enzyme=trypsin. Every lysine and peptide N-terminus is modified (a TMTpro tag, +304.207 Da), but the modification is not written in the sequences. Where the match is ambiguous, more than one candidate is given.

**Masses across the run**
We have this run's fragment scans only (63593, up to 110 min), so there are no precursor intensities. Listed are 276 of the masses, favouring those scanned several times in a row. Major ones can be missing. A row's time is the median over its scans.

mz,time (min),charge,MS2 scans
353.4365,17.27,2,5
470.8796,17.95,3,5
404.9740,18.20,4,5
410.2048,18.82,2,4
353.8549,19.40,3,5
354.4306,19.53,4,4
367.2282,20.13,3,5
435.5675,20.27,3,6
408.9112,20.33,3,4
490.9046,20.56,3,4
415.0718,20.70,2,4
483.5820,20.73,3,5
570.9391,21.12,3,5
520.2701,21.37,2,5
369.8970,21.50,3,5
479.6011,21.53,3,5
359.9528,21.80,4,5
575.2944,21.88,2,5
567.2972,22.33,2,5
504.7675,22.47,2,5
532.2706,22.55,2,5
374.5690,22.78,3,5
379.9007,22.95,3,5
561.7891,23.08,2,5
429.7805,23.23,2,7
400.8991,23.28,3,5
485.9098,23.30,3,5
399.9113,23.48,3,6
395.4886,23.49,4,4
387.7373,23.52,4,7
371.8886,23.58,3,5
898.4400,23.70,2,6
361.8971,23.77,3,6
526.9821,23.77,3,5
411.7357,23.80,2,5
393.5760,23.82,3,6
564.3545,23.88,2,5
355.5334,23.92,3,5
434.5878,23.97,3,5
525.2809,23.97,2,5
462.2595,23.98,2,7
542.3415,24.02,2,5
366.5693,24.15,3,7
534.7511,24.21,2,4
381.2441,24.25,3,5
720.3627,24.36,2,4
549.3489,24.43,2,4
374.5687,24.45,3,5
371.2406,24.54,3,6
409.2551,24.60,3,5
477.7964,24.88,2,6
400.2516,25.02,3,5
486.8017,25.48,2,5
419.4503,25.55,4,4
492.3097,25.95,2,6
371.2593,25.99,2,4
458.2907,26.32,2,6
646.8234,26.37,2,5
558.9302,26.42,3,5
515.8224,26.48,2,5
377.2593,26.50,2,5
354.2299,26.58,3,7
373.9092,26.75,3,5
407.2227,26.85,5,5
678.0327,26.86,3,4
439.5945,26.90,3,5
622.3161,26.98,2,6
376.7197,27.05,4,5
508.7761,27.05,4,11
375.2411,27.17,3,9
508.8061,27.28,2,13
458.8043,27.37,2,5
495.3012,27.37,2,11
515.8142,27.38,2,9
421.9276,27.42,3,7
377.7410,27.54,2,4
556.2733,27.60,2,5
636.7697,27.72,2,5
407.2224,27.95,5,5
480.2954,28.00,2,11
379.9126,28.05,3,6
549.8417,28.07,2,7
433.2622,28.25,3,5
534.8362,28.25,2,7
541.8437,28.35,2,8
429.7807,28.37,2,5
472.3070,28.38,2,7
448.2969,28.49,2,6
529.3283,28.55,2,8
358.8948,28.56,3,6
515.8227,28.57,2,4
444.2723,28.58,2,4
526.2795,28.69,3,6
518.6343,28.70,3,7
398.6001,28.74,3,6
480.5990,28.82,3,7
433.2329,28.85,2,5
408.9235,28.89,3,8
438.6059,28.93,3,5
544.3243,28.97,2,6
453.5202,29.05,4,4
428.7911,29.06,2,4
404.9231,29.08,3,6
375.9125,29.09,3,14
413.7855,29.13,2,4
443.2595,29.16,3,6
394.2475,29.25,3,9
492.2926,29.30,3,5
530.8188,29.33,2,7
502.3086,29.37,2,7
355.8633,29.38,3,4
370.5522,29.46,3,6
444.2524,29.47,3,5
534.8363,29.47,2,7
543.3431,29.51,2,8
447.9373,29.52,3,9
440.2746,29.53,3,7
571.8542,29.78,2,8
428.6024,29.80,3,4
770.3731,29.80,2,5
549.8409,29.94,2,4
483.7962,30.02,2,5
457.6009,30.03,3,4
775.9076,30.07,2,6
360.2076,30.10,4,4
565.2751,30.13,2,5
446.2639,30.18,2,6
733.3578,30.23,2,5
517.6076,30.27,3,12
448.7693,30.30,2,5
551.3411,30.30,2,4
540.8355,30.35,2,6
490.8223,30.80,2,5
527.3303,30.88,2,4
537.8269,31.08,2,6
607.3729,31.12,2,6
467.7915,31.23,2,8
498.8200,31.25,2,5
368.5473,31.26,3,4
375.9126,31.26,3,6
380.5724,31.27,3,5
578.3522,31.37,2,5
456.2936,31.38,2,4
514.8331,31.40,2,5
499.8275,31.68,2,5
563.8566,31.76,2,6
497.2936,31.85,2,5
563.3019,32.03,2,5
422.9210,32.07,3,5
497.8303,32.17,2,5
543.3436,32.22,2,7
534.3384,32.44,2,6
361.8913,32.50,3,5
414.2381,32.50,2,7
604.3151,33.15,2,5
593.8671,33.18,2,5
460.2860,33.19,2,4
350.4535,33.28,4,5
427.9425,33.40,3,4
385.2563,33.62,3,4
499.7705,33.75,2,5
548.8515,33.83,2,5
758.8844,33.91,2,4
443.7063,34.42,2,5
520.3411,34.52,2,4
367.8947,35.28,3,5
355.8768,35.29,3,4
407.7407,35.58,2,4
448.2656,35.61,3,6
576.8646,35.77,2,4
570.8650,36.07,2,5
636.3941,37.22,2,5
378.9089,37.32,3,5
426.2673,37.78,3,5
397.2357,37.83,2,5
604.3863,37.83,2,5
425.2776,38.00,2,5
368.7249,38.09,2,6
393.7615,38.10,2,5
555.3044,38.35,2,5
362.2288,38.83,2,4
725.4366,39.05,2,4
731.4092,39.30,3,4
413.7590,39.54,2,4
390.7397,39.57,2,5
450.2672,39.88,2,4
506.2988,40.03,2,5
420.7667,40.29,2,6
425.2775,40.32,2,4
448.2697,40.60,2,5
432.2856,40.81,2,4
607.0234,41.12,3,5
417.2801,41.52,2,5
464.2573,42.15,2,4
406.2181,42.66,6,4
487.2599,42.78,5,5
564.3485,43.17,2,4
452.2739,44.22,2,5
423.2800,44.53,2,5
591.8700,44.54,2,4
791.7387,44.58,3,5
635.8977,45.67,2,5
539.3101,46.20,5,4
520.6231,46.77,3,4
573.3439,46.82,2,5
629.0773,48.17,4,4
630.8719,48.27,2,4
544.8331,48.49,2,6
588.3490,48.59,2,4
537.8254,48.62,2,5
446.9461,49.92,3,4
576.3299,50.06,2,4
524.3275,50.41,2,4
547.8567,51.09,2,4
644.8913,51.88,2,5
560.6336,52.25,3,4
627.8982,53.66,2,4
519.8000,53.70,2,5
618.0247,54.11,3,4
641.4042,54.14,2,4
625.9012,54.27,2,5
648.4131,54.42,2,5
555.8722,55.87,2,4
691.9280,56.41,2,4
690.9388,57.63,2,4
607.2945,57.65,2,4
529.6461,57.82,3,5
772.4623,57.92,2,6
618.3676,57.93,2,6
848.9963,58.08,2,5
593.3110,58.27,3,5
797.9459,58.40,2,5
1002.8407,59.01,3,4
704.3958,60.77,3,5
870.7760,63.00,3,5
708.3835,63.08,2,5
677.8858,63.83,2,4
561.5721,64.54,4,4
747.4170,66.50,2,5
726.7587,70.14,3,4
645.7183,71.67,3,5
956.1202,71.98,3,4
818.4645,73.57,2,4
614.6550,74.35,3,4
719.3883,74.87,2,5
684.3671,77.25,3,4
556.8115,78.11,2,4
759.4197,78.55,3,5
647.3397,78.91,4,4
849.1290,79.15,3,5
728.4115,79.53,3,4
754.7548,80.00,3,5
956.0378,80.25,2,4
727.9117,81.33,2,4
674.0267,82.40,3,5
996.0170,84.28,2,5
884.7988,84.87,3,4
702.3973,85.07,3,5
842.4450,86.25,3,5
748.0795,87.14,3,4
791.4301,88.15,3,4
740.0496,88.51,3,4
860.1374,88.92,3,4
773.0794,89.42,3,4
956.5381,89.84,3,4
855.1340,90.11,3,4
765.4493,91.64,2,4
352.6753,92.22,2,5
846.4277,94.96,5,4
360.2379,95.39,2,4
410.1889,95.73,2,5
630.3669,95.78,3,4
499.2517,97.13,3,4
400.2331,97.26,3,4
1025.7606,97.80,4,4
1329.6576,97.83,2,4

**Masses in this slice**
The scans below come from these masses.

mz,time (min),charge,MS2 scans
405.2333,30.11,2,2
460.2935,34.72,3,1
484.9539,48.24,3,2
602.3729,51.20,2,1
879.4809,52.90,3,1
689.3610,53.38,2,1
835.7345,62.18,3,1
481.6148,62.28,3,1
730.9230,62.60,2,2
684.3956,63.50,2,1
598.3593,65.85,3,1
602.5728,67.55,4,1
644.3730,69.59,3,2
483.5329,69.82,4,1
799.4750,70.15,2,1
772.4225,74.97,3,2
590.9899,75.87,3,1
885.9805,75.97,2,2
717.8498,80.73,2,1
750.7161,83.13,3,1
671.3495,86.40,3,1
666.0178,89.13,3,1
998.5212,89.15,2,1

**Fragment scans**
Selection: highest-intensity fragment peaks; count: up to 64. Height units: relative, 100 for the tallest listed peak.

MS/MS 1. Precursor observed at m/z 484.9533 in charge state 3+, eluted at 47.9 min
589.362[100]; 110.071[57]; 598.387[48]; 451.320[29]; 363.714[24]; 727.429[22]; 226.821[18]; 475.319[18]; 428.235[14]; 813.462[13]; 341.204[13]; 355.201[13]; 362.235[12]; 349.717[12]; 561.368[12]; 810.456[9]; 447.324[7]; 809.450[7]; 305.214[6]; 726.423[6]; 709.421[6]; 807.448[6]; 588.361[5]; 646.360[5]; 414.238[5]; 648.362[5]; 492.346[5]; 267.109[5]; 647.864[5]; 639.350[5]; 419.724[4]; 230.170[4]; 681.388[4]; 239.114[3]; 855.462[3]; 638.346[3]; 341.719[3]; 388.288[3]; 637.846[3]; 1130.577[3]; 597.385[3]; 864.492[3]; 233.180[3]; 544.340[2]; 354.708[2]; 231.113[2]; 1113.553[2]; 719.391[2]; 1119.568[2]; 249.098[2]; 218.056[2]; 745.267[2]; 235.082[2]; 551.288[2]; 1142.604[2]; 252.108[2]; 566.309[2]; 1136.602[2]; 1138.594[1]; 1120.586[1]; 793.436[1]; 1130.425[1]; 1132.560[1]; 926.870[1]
Assignments: 110.07 imm. H, 239.11 internal HE-CO, 249.10 internal HE-H2O, 252.11 internal NH, 267.11 internal HE, 305.21 intact tag, 354.71 b4-H2O++, 355.20 b4-NH3++, 362.24 b1, 363.71 b4++, 419.72 b5-NH3++, 428.24 b5++, 447.32 a2, 451.32 y1, 475.32 b2, 561.37 a3, 589.36 b3, 598.39 y2, 709.42 y3-H2O, 726.42 b4, 727.43 y3, 855.46 b5, 864.49 y4
Likeliest peptide: GLNHEFK (99%)

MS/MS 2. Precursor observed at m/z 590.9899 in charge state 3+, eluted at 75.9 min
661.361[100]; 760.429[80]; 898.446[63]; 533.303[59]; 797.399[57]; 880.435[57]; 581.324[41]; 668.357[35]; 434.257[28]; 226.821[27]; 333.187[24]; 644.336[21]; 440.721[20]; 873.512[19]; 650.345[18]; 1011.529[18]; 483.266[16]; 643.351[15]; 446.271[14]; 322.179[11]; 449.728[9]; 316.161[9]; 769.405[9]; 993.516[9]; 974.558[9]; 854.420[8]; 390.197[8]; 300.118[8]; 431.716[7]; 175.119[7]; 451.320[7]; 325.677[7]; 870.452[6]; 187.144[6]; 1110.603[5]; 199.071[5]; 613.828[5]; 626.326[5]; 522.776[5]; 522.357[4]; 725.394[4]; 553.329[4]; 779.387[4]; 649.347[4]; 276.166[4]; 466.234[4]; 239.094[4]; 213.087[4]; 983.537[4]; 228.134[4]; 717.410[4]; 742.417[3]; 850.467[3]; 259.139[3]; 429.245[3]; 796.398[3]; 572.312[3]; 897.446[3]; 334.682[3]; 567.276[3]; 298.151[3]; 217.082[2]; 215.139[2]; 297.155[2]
Assignments: 175.12 y1, 187.14 internal TL-CO, 199.07 internal SE-H2O, 215.14 internal TL, 217.08 internal SE, 228.13 internal VQ, 259.14 y2-NH3, 276.17 y2, 316.16 y3-NH3, 322.18 y6-H2O++, 333.19 y3, 429.25 y4-NH3, 434.26 b1, 446.27 y4, 533.30 y5, 553.33 a2, 581.32 b2, 643.35 y6-H2O, 644.34 y6-NH3, 650.35 b3-H2O, 661.36 y6, 668.36 b3, 742.42 y7-H2O, 760.43 y7, 769.41 a4, 779.39 b4-H2O, 797.40 b4, 870.45 a5, 873.51 y8, 880.44 b5-H2O, 898.45 b5, 974.56 y9, 983.54 a6, 993.52 b6-H2O, 1011.53 b6, 1110.60 b7
Likeliest peptide: EFSETLVQSLGTR (99%)

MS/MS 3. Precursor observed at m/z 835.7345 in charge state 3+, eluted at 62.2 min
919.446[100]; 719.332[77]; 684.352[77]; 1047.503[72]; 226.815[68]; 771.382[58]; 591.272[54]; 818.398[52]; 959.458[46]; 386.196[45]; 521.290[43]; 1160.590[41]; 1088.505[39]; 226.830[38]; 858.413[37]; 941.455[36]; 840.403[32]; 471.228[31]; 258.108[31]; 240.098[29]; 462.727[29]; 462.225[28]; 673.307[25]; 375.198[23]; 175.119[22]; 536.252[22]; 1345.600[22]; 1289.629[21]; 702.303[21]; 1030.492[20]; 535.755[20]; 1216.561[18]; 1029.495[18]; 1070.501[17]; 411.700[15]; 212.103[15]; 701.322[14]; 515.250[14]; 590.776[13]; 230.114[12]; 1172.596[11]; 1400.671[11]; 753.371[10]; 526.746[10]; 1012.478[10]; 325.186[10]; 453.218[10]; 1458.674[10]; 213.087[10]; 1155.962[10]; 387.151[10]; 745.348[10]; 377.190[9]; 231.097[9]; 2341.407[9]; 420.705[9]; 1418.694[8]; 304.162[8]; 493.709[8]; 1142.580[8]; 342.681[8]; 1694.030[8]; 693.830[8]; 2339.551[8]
Assignments: 175.12 y1, 212.10 internal QT-H2O, 213.09 internal TE-H2O, 230.11 internal QT, 231.10 internal TE, 240.10 internal EQ-H2O, 258.11 internal EQ, 304.16 y2, 375.20 y3, 387.15 internal EQE, 515.25 y9-H2O++, 521.29 b2, 591.27 y5, 684.35 b3, 701.32 y6-H2O, 702.30 y6-NH3, 719.33 y6, 753.37 b4-H2O, 771.38 b4, 818.40 y7, 840.40 b5-H2O, 858.41 b5, 919.45 y8, 941.46 b6-H2O, 959.46 b6, 1029.50 y9-H2O, 1030.49 y9-H2O 13C, 1047.50 y9, 1070.50 b7-H2O, 1088.51 b7, 1142.58 y10-H2O, 1160.59 y10, 1216.56 b8, 1289.63 y11, 1345.60 b9, 1400.67 y12-NH3
Likeliest peptide: SEYSSTEQELQTVQSEAER (99%)

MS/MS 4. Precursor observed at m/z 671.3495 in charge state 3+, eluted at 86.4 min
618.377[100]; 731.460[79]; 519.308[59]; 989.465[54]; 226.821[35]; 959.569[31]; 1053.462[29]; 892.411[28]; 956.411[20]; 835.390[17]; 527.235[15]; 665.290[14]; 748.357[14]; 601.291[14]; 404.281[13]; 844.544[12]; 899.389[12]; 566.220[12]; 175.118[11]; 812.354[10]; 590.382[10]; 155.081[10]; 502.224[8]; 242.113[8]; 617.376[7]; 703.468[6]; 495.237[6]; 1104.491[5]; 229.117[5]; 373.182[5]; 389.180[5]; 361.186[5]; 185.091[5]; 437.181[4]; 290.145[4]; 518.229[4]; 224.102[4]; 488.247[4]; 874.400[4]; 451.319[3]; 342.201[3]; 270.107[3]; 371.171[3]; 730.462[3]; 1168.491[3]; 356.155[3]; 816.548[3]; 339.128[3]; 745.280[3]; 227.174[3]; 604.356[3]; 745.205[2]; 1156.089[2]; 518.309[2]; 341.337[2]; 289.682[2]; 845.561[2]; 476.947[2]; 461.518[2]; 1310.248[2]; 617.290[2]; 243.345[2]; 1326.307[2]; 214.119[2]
Assignments: 155.08 internal PG, 175.12 y1, 224.10 internal PGS-H2O, 227.17 internal LL, 229.12 internal LD, 242.11 internal PGS, 270.11 internal DPG, 290.15 y2, 342.20 internal LLD, 373.18 y3-CH4SO, 389.18 internal PGSF, 404.28 b1, 437.18 y3, 488.25 internal PGSFV, 495.24 y9-CH4SO++, 502.22 y4-CH4SO, 518.23 y9-H2O++, 519.31 b2, 527.24 y9++, 566.22 y4, 590.38 a3, 601.29 y5-CH4SO, 617.29 internal PGSFVE, 618.38 b3, 665.29 y5, 703.47 a4, 731.46 b4, 748.36 y6-CH4SO, 812.35 y6, 816.55 a5, 835.39 y7-CH4SO, 844.54 b5, 892.41 y8-CH4SO, 899.39 y7, 956.41 y8, 959.57 b6, 989.47 y9-CH4SO, 1053.46 y9, 1104.49 y10-CH4SO, 1168.49 y10
Likeliest peptide: VDVLLDPGSFVEM[Oxidation]DR (99%)

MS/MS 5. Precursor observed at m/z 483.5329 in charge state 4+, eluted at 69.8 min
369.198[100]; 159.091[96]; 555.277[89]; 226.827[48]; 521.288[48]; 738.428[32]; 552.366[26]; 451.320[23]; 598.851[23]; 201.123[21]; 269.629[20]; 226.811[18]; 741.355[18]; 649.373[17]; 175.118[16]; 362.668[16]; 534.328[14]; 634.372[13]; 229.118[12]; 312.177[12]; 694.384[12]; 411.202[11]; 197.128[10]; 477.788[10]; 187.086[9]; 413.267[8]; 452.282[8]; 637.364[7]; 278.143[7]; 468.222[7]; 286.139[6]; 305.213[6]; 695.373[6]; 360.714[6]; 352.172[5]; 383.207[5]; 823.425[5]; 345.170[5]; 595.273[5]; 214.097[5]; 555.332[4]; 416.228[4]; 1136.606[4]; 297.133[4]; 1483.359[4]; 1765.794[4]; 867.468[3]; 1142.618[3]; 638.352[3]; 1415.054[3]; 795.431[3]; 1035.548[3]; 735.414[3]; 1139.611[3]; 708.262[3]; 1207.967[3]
Assignments: 305.21 intact tag, 413.27 y4++, 451.32 y1, 477.79 y5++, 521.29 b2, 534.33 y6++, 598.85 y7++, 634.37 b3, 649.37 y8++, 735.41 b4
Likeliest peptide: TDITELEAFRK (99%)

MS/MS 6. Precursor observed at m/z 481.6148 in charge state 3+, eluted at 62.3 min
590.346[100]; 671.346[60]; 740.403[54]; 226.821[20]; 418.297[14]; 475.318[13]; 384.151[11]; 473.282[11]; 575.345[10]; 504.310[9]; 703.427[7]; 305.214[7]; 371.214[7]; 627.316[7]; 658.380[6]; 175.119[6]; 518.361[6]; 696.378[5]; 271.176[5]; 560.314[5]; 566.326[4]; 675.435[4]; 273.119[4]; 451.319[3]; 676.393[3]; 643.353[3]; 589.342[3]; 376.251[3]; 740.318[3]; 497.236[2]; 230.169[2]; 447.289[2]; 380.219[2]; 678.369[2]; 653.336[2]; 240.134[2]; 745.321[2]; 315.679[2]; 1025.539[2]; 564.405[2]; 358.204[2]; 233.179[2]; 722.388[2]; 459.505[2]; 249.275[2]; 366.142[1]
Assignments: 175.12 y1, 271.18 y2-NH3, 273.12 internal SGQ, 305.21 intact tag, 418.30 b1, 473.28 y4, 475.32 b2, 560.31 y5, 590.35 b3, 643.35 y6, 675.44 a4, 703.43 b4, 722.39 y7-H2O, 740.40 y7, 1025.54 y10
Likeliest peptide: LGDLPT[Dehydrated]SGQIR (85%); else anything else (15%)

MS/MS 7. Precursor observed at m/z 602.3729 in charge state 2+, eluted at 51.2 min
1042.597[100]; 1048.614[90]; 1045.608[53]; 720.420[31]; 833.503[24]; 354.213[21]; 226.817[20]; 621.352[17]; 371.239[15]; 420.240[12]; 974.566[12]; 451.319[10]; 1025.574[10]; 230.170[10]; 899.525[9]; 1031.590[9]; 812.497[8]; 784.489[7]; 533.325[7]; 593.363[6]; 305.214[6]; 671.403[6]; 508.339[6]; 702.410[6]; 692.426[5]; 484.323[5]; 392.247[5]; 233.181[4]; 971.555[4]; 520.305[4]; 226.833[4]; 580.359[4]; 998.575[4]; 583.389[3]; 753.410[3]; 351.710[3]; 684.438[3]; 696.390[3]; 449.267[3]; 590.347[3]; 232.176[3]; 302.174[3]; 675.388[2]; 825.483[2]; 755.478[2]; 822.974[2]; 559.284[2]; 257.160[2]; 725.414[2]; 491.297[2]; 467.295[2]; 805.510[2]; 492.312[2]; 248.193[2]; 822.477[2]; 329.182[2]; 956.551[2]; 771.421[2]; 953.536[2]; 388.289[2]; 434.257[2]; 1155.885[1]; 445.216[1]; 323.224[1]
Assignments: 257.16 y2-NH3, 305.21 intact tag, 329.18 internal GATV, 354.21 y3-NH3, 371.24 y3, 392.25 b1, 449.27 b2, 467.30 y4-NH3, 484.32 y4, 492.31 a3, 520.31 b3, 583.39 y5, 593.36 p-H2O++, 621.35 b4, 684.44 y6, 692.43 a5, 702.41 b5-H2O, 720.42 b5, 755.48 y7, 805.51 a6, 812.50 y8, 833.50 b6
Likeliest peptide: SGATVIPVR (99%)

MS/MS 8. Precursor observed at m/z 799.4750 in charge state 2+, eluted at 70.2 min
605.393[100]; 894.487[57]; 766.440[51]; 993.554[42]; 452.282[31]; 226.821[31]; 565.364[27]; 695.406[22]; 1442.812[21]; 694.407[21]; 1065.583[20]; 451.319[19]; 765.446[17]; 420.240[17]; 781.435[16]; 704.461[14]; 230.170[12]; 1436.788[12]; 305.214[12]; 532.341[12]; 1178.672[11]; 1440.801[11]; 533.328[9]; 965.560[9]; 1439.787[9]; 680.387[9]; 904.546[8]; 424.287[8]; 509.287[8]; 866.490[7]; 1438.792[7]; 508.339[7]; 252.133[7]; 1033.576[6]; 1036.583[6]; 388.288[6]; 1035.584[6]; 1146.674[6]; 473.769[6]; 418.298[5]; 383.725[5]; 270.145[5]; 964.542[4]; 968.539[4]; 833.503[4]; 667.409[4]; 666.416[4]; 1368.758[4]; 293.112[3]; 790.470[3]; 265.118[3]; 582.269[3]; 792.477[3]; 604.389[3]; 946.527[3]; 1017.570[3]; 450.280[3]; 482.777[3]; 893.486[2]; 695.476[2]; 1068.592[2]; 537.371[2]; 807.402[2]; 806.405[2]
Assignments: 305.21 intact tag, 424.29 a1, 451.32 y1, 452.28 b1, 508.34 y2, 537.37 a2, 565.36 b2, 605.39 y3, 666.42 a3, 694.41 b3, 704.46 y4, 765.45 b4, 790.47 p-H2O++, 833.50 y5, 866.49 a5, 894.49 b5, 904.55 y6, 965.56 a6, 993.55 b6, 1033.58 y7, 1146.67 y8
Likeliest peptide: FIEAEVPGK (99%)

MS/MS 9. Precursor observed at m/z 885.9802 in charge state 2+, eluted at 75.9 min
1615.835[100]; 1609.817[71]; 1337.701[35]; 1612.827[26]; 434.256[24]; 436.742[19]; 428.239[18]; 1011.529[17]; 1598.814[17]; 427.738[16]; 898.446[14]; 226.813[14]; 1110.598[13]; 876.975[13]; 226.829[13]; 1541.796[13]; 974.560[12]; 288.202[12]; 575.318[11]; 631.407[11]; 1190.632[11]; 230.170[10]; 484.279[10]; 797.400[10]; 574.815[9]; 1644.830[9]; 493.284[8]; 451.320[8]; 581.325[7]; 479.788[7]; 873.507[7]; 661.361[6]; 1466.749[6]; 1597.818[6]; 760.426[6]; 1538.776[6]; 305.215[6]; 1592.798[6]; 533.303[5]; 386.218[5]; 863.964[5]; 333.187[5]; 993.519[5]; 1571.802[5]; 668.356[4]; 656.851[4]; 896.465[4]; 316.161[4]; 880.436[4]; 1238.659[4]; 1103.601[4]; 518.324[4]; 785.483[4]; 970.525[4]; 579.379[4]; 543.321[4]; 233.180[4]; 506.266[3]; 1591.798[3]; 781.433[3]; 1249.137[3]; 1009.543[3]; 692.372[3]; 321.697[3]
Same neutral mass as scan 2, at another charge and at about the same time. The peaks in common include that scan's b6, b7, y3, y5, y6, y7, y8 and y9.
Assignments: 305.22 intact tag, 316.16 y3-NH3, 333.19 y3, 434.26 b1, 533.30 y5, 581.33 b2, 661.36 y6, 668.36 b3, 760.43 y7, 797.40 b4, 873.51 y8, 876.98 p-H2O++, 880.44 b5-H2O, 898.45 b5, 974.56 y9, 993.52 b6-H2O, 1011.53 b6, 1103.60 y10, 1110.60 b7, 1190.63 y11, 1238.66 b8, 1337.70 y12
Likeliest peptide: EFSETLVQSLGTR (99%)

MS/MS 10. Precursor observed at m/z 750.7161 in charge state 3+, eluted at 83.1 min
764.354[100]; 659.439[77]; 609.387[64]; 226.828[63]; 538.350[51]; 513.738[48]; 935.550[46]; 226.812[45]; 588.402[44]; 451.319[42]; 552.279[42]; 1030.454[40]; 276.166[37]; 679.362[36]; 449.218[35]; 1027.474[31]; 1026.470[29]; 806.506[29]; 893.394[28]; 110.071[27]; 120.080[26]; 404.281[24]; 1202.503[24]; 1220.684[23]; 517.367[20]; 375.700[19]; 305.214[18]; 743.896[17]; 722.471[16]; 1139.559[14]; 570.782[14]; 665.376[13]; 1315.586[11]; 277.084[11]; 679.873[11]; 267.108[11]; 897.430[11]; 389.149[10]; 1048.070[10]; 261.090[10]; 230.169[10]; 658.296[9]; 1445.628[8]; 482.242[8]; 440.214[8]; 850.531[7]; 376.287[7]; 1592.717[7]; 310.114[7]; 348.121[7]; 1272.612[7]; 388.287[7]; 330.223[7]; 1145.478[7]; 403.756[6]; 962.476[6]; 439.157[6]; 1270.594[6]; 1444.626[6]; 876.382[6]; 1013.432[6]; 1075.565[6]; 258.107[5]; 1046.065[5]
Assignments: 110.07 imm. H, 120.08 imm. F, 267.11 internal HE, 276.17 y2, 305.21 intact tag, 310.11 internal GDH, 376.29 a1, 404.28 b1, 439.16 internal GDHE, 517.37 b2, 552.28 y4, 588.40 b3, 658.30 y11++, 659.44 b4, 743.90 b11++, 764.35 y6, 806.51 b5, 893.39 y7, 935.55 b6, 1013.43 y8-NH3, 1030.45 y8, 1145.48 y9, 1202.50 y10, 1220.68 b9, 1315.59 y11, 1444.63 y12, 1445.63 y12 13C
Likeliest peptide: VLAAFELGDHEPDFETR (99%)
Likely also present: STGEAM[Oxidation]ELMEQLASK/3 at m/z 750.39, with 451.32 y1, 538.35 y2, 609.39 y3, 722.47 y4, 850.53 y5, 897.43 b6, 1026.47 b7, 1139.56 b8, 1270.59 b9

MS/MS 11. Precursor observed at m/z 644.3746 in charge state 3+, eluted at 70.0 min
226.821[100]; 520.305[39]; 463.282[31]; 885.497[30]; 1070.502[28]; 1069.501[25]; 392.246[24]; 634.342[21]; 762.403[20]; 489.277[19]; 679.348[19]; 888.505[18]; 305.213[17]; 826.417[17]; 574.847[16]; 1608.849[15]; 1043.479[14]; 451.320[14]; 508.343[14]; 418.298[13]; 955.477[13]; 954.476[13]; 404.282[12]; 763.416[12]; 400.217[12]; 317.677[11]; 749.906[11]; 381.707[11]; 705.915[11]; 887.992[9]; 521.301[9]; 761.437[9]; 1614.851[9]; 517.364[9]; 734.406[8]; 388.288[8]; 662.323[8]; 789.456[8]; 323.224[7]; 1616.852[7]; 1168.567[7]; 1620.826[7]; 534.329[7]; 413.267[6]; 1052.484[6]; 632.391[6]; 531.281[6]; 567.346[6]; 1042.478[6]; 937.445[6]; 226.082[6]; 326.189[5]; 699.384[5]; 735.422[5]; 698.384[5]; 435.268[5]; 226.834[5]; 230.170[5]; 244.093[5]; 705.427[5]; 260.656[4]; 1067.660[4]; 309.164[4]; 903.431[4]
Same neutral mass as scan 5, at another charge and at about the same time. The peaks in common include scan 5's b4, y1, y4++ and y6++.
Assignments: 305.21 intact tag, 413.27 y4++, 451.32 y1, 534.33 y6++, 705.92 y9++, 735.42 b4, 1067.66 y6
Likeliest peptide: TDITELEAFRK (90%)

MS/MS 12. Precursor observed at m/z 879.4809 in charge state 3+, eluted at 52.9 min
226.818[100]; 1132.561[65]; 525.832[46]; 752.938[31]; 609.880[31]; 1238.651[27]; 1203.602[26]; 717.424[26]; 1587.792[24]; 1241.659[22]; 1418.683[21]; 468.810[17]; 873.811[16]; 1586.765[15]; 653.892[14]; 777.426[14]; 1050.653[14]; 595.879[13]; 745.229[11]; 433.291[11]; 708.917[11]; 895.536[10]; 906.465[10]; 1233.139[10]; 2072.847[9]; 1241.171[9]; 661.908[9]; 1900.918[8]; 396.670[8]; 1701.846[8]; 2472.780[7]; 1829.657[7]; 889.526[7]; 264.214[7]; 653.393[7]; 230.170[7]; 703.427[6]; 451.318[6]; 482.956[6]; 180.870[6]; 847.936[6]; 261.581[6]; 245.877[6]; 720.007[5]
Assignments: 433.29 b2++, 468.81 b3++, 525.83 b4++, 609.88 b6++, 653.39 b7++, 708.92 b8-NH3++, 717.42 b8++, 752.94 b9++, 777.43 y7, 873.81 p-NH3+++, 906.47 y8, 1050.65 b4, 1132.56 y10, 1203.60 y11, 1418.68 y13, 1586.77 y15
Likeliest peptide: KQANPASQAPEESFVATPR (99%)

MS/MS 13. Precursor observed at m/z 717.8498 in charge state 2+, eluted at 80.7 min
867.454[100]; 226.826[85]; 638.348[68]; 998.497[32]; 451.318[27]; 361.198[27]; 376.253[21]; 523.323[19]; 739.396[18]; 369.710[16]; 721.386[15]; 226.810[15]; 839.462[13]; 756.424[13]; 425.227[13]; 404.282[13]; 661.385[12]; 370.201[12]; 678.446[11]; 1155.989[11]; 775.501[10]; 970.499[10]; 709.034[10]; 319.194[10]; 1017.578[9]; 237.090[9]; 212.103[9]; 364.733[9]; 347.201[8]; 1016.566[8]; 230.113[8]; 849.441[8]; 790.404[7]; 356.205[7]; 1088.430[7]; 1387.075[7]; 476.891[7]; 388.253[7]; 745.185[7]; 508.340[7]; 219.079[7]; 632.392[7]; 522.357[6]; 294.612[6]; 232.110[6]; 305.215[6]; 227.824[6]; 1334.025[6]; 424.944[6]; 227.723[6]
Assignments: 219.08 y2-H2O, 237.09 y2, 305.22 intact tag, 376.25 b1, 523.32 b2, 638.35 b3, 721.39 b4-H2O, 739.40 b4, 839.46 a5, 849.44 b5-H2O, 867.45 b5, 970.50 a6, 998.50 b6
Likeliest peptide: AFDTQMISSM (99%)

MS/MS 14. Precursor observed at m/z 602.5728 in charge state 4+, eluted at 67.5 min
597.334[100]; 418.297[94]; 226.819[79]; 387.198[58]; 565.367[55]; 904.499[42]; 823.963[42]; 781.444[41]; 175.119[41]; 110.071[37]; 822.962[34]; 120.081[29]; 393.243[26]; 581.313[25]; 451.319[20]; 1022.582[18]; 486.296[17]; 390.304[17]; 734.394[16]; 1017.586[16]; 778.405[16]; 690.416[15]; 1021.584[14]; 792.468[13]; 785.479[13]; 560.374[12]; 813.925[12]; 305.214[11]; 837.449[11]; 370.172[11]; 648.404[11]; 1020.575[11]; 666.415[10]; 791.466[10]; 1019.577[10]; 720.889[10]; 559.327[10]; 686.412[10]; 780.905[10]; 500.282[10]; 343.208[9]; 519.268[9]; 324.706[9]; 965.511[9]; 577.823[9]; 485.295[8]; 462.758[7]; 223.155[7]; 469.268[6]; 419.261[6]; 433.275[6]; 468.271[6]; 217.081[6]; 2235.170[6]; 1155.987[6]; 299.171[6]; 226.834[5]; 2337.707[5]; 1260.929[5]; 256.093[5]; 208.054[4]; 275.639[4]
Assignments: 110.07 imm. H, 120.08 imm. F, 175.12 y1, 217.08 internal TD, 299.17 y5++, 305.21 intact tag, 370.17 y3-NH3, 387.20 y3, 390.30 a1, 418.30 b1, 500.28 y4, 519.27 y14+++, 565.37 b2, 577.82 y10++, 597.33 y5, 648.40 b3-H2O, 666.42 b3, 720.89 y13++, 734.39 y6, 778.41 y14++, 780.91 b12++, 781.44 b4, 813.93 y15++, 837.45 b13++, 904.50 y8, 1017.59 y9
Likeliest peptide: IFTDAN[Deamidated]GTQHIGLHPIPDR (98%)

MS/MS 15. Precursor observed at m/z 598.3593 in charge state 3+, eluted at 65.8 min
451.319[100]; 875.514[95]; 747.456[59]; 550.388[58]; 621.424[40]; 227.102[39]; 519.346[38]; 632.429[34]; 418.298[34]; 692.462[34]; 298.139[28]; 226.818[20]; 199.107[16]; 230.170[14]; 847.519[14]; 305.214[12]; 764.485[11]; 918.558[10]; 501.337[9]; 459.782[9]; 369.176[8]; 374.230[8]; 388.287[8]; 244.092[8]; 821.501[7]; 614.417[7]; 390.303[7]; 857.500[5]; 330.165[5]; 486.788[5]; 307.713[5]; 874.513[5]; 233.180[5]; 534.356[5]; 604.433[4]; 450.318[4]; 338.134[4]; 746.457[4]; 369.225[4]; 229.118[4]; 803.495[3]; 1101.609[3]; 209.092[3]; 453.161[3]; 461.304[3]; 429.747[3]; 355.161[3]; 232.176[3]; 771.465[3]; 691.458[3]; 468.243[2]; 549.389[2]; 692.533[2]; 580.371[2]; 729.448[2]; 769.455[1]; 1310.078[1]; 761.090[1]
Assignments: 199.11 internal PE-CO, 209.09 internal PE-H2O, 227.10 internal PE, 229.12 internal LD, 244.09 internal DQ, 298.14 internal PEA, 305.21 intact tag, 330.17 internal TLD, 355.16 internal QPE, 369.18 internal PEAA, 390.30 a1, 418.30 b1, 451.32 y1, 459.78 y6++, 468.24 internal PEAAV, 501.34 b2-H2O, 519.35 b2, 550.39 y2, 604.43 a3, 614.42 b3-H2O, 621.42 y3, 632.43 b3, 692.46 y4, 729.45 b4-H2O, 747.46 b4, 803.50 y5-H2O, 821.50 y5, 847.52 a5, 857.50 b5-H2O, 875.51 b5, 918.56 y6, 1101.61 b7
Likeliest peptide: ITLDQPEAAVK (99%)

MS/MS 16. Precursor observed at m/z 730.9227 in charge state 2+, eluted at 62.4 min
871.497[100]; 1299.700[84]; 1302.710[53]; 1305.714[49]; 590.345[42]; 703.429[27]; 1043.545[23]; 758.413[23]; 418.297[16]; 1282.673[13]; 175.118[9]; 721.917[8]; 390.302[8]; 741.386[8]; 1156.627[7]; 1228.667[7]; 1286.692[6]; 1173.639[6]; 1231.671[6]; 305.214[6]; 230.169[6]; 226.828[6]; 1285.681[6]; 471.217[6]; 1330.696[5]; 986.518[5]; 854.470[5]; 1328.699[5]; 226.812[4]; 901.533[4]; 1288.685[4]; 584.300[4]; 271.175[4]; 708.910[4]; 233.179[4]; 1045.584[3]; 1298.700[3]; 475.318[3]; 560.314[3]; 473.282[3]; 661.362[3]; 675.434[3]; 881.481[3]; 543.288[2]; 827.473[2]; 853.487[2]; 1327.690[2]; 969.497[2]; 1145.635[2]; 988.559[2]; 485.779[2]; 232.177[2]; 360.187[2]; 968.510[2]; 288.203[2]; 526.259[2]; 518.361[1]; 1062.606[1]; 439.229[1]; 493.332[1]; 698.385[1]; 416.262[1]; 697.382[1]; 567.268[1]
Compared with scan 6, this peptide measures about 18.01 Da heavier. The peaks in common include scan 6's b1, b2, b3, b4, y1, y4 and y5. Moved by the same mass: scan 6's y6 to 661.36, y7 to 758.41, y10 to 1043.55.
Assignments: 175.12 y1, 271.18 y2-NH3, 288.20 y2, 305.21 intact tag, 390.30 a1, 416.26 y3, 418.30 b1, 471.22 internal PTSGQ, 473.28 y4, 475.32 b2, 543.29 y5-NH3, 560.31 y5, 584.30 internal PTSGQI, 590.35 b3, 661.36 y6, 675.43 a4, 703.43 b4, 721.92 p-H2O++, 741.39 y7-NH3, 758.41 y7, 853.49 y8-H2O, 854.47 y8-NH3, 871.50 y8, 901.53 b6, 968.51 y9-H2O, 969.50 y9-NH3, 986.52 y9, 988.56 b7, 1043.55 y10, 1045.58 b8, 1173.64 b9
Likeliest peptide: LGDLPTSGQIR (99%)

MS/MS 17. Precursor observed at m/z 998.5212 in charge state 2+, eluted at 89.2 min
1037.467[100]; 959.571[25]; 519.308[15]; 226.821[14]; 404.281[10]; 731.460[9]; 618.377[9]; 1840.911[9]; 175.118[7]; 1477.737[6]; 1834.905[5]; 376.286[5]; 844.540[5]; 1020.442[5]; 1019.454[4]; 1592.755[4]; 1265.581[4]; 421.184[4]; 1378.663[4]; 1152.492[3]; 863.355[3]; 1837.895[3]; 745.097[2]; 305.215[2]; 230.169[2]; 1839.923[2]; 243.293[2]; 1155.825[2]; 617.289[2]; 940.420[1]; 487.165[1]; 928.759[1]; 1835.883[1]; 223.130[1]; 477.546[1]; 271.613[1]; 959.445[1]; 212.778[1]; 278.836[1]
Compared with scan 4, the neutral mass is about 16.00 Da lighter. The peaks in common include that scan's b1, b2, b3, b4, b5, b6 and y1. Shifted by that mass: that scan's y3 to 421.18, y8 to 940.42, y9 to 1037.47, y10 to 1152.49.
Assignments: 175.12 y1, 305.22 intact tag, 376.29 a1, 404.28 b1, 421.18 y3, 519.31 b2, 617.29 internal PGSFVE, 618.38 b3, 731.46 b4, 844.54 b5, 940.42 y8, 959.57 b6, 1019.45 y9-H2O, 1020.44 y9-NH3, 1037.47 y9, 1152.49 y10, 1265.58 y11, 1378.66 y12, 1477.74 y13, 1592.76 y14
Likeliest peptide: VDVLLDPGSFVEMDR (99%)

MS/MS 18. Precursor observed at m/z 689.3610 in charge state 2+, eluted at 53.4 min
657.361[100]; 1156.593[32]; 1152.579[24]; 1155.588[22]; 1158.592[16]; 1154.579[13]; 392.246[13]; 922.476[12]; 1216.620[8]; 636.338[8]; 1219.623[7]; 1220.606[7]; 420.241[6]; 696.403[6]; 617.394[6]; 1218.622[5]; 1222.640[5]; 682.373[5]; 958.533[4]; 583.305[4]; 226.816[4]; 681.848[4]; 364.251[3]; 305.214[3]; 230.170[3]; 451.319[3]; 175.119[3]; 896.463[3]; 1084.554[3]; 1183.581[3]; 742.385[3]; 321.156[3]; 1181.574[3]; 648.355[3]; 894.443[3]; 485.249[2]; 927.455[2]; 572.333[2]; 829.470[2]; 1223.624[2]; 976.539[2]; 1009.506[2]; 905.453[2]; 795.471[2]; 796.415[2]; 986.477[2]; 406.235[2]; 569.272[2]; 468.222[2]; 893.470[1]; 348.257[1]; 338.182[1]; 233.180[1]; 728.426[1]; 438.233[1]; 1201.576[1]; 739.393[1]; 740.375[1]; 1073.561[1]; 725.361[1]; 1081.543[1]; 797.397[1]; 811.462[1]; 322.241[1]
Assignments: 175.12 y1, 305.21 intact tag, 321.16 y2-NH3, 338.18 y2, 364.25 a1, 392.25 b1, 468.22 y3-NH3, 485.25 y3, 569.27 y4-NH3, 572.33 b3-CH4SO, 636.34 b3, 657.36 p-CH4SO++, 725.36 y6-NH3, 728.43 b5-CH4SO, 742.39 y6, 829.47 b6-CH4SO, 893.47 b6, 922.48 y8-CH4SO, 976.54 b7-CH4SO, 986.48 y8
Likeliest peptide: SPM[Oxidation]VGTFYR (90%)

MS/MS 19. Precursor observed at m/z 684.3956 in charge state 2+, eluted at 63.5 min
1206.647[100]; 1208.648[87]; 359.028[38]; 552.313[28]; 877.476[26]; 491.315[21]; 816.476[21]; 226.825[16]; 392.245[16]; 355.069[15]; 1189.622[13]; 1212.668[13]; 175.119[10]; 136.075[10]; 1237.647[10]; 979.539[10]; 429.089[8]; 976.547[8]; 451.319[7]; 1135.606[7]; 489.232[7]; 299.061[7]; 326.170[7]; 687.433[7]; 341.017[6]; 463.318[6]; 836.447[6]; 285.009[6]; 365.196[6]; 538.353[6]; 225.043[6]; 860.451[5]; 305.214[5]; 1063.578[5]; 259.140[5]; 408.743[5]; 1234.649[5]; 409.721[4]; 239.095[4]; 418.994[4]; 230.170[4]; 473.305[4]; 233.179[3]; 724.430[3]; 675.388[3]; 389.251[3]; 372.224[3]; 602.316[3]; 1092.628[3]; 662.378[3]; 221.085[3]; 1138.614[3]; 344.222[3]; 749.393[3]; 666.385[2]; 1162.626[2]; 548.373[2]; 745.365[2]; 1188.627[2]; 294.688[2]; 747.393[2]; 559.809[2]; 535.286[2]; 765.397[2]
Assignments: 136.08 imm. Y, 175.12 y1, 259.14 y2-NH3, 305.21 intact tag, 326.17 internal PVE, 372.22 y3-NH3, 389.25 y3, 392.25 b1, 463.32 a2, 473.31 b2-H2O, 489.23 internal PVEY, 491.32 b2, 535.29 y4-NH3, 552.31 y4, 602.32 internal PVEYL, 675.39 p-H2O++, 687.43 b4, 816.48 b5, 860.45 y7-NH3, 877.48 y7, 976.55 y8, 979.54 b6, 1092.63 b7
Likeliest peptide: SVPVEYLTR (99%)

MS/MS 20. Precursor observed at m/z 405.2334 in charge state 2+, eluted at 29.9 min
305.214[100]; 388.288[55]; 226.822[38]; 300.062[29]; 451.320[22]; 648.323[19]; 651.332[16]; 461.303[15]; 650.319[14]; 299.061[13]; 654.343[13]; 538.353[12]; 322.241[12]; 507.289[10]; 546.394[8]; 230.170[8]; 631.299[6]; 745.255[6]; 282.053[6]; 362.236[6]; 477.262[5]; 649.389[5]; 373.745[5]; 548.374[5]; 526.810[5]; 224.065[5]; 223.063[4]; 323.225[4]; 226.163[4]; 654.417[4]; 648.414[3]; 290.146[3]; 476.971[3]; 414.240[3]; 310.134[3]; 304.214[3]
Assignments: no ion series assigned
Likeliest peptide: no confident match

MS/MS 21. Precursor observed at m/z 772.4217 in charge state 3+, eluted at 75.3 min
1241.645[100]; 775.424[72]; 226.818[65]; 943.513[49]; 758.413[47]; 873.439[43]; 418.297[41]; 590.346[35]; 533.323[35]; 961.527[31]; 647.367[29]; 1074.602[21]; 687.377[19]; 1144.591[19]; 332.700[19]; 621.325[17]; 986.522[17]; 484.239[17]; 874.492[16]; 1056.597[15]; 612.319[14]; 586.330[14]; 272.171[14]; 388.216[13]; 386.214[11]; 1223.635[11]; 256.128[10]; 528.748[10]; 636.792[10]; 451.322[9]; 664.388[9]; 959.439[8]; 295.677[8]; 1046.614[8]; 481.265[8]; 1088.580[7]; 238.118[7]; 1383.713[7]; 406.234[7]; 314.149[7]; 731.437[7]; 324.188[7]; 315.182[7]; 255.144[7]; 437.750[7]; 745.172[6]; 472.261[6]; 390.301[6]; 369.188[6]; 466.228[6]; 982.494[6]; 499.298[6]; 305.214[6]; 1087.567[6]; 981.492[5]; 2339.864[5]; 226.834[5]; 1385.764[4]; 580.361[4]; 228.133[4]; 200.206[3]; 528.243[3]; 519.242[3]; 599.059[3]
Assignments: 228.13 internal QV, 238.12 internal PGT-H2O, 255.14 y2-NH3, 256.13 internal PGT, 272.17 y2, 305.21 intact tag, 369.19 y3-NH3, 386.21 y3, 390.30 a1, 418.30 b1, 484.24 internal PGTLD, 499.30 y4, 533.32 b2, 586.33 y5, 590.35 b3, 612.32 y12-H2O++, 621.33 y12++, 647.37 b4, 687.38 y6, 758.41 y7, 775.42 b5, 873.44 y8, 874.49 b6, 943.51 b7-H2O, 961.53 b7, 986.52 y9, 1046.61 a8, 1056.60 b8-H2O, 1074.60 b8, 1087.57 y10, 1144.59 y11, 1223.64 y12-H2O, 1241.65 y12
Likeliest peptide: LN[Deamidated]GGQVSLPGTLDATSINPR (99%)

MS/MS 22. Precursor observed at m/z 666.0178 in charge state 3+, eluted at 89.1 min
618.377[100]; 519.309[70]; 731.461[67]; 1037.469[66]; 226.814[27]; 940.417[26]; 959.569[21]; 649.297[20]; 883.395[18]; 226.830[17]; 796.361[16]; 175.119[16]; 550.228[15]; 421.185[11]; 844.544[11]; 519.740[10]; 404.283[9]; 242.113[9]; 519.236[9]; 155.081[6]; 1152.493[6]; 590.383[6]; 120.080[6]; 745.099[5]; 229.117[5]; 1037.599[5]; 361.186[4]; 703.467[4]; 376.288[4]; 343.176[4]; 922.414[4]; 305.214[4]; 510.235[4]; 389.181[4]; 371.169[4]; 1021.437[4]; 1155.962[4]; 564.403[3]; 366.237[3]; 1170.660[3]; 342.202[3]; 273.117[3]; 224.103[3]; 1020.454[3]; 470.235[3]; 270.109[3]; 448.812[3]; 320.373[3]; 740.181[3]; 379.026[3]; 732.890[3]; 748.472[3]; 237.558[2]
The same neutral mass as scan 17, at another charge and at about the same time. Shared peaks include that scan's b4, b5, b6, y1, y3, y8, y9 and y10.
Assignments: 120.08 imm. F, 155.08 internal PG, 175.12 y1, 224.10 internal PGS-H2O, 229.12 internal LD, 242.11 internal PGS, 270.11 internal DPG, 273.12 y2-NH3, 305.21 intact tag, 342.20 internal LLD, 376.29 a1, 389.18 internal PGSF, 404.28 b1, 421.19 y3, 510.24 y9-H2O++, 519.24 y9++, 519.31 b2, 519.74 y9++ 13C, 550.23 y4, 590.38 a3, 618.38 b3, 649.30 y5, 703.47 a4, 731.46 b4, 796.36 y6, 844.54 b5, 883.40 y7, 922.41 y8-H2O, 940.42 y8, 959.57 b6, 1037.47 y9, 1152.49 y10
Likeliest peptide: VDVLLDPGSFVEMDR (99%)

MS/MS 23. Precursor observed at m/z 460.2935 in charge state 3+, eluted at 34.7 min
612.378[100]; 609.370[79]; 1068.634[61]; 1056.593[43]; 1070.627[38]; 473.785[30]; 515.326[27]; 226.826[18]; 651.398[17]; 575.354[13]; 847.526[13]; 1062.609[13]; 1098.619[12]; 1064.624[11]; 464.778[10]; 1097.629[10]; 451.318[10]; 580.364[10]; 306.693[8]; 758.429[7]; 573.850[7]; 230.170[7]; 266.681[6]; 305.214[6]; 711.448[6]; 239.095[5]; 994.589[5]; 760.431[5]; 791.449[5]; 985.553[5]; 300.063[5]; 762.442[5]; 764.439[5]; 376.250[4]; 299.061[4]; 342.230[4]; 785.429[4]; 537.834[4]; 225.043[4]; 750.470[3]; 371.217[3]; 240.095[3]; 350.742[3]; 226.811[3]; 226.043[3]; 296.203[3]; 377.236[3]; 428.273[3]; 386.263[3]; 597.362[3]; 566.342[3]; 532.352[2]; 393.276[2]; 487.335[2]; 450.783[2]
Assignments: 266.68 b2++, 305.21 intact tag, 306.69 b3-NH3++, 376.25 b1, 451.32 y1, 464.78 b6++, 515.33 b2-NH3, 532.35 b2, 580.36 y2, 612.38 b3-NH3, 651.40 y3, 711.45 b4-NH3, 750.47 y4, 847.53 y5
Likeliest peptide: ARPVAEK (99%)

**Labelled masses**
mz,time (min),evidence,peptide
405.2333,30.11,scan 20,unassigned
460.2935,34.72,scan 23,ARPVAEK
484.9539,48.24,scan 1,GLNHEFK
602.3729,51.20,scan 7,SGATVIPVR
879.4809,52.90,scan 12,KQANPASQAPEESFVATPR
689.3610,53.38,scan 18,SPM[Oxidation]VGTFYR
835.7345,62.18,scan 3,SEYSSTEQELQTVQSEAER
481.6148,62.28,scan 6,LGDLPT[Dehydrated]SGQIR
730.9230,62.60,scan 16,LGDLPTSGQIR
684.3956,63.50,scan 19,SVPVEYLTR
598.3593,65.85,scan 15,ITLDQPEAAVK
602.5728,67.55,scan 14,IFTDAN[Deamidated]GTQHIGLHPIPDR
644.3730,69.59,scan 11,TDITELEAFRK
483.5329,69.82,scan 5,TDITELEAFRK
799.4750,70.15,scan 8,FIEAEVPGK
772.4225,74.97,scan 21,LN[Deamidated]GGQVSLPGTLDATSINPR
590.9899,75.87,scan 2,EFSETLVQSLGTR
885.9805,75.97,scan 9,EFSETLVQSLGTR
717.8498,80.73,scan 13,AFDTQMISSM
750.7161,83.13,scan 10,VLAAFELGDHEPDFETR
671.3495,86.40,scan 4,VDVLLDPGSFVEM[Oxidation]DR
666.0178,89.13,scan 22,VDVLLDPGSFVEMDR
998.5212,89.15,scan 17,VDVLLDPGSFVEMDR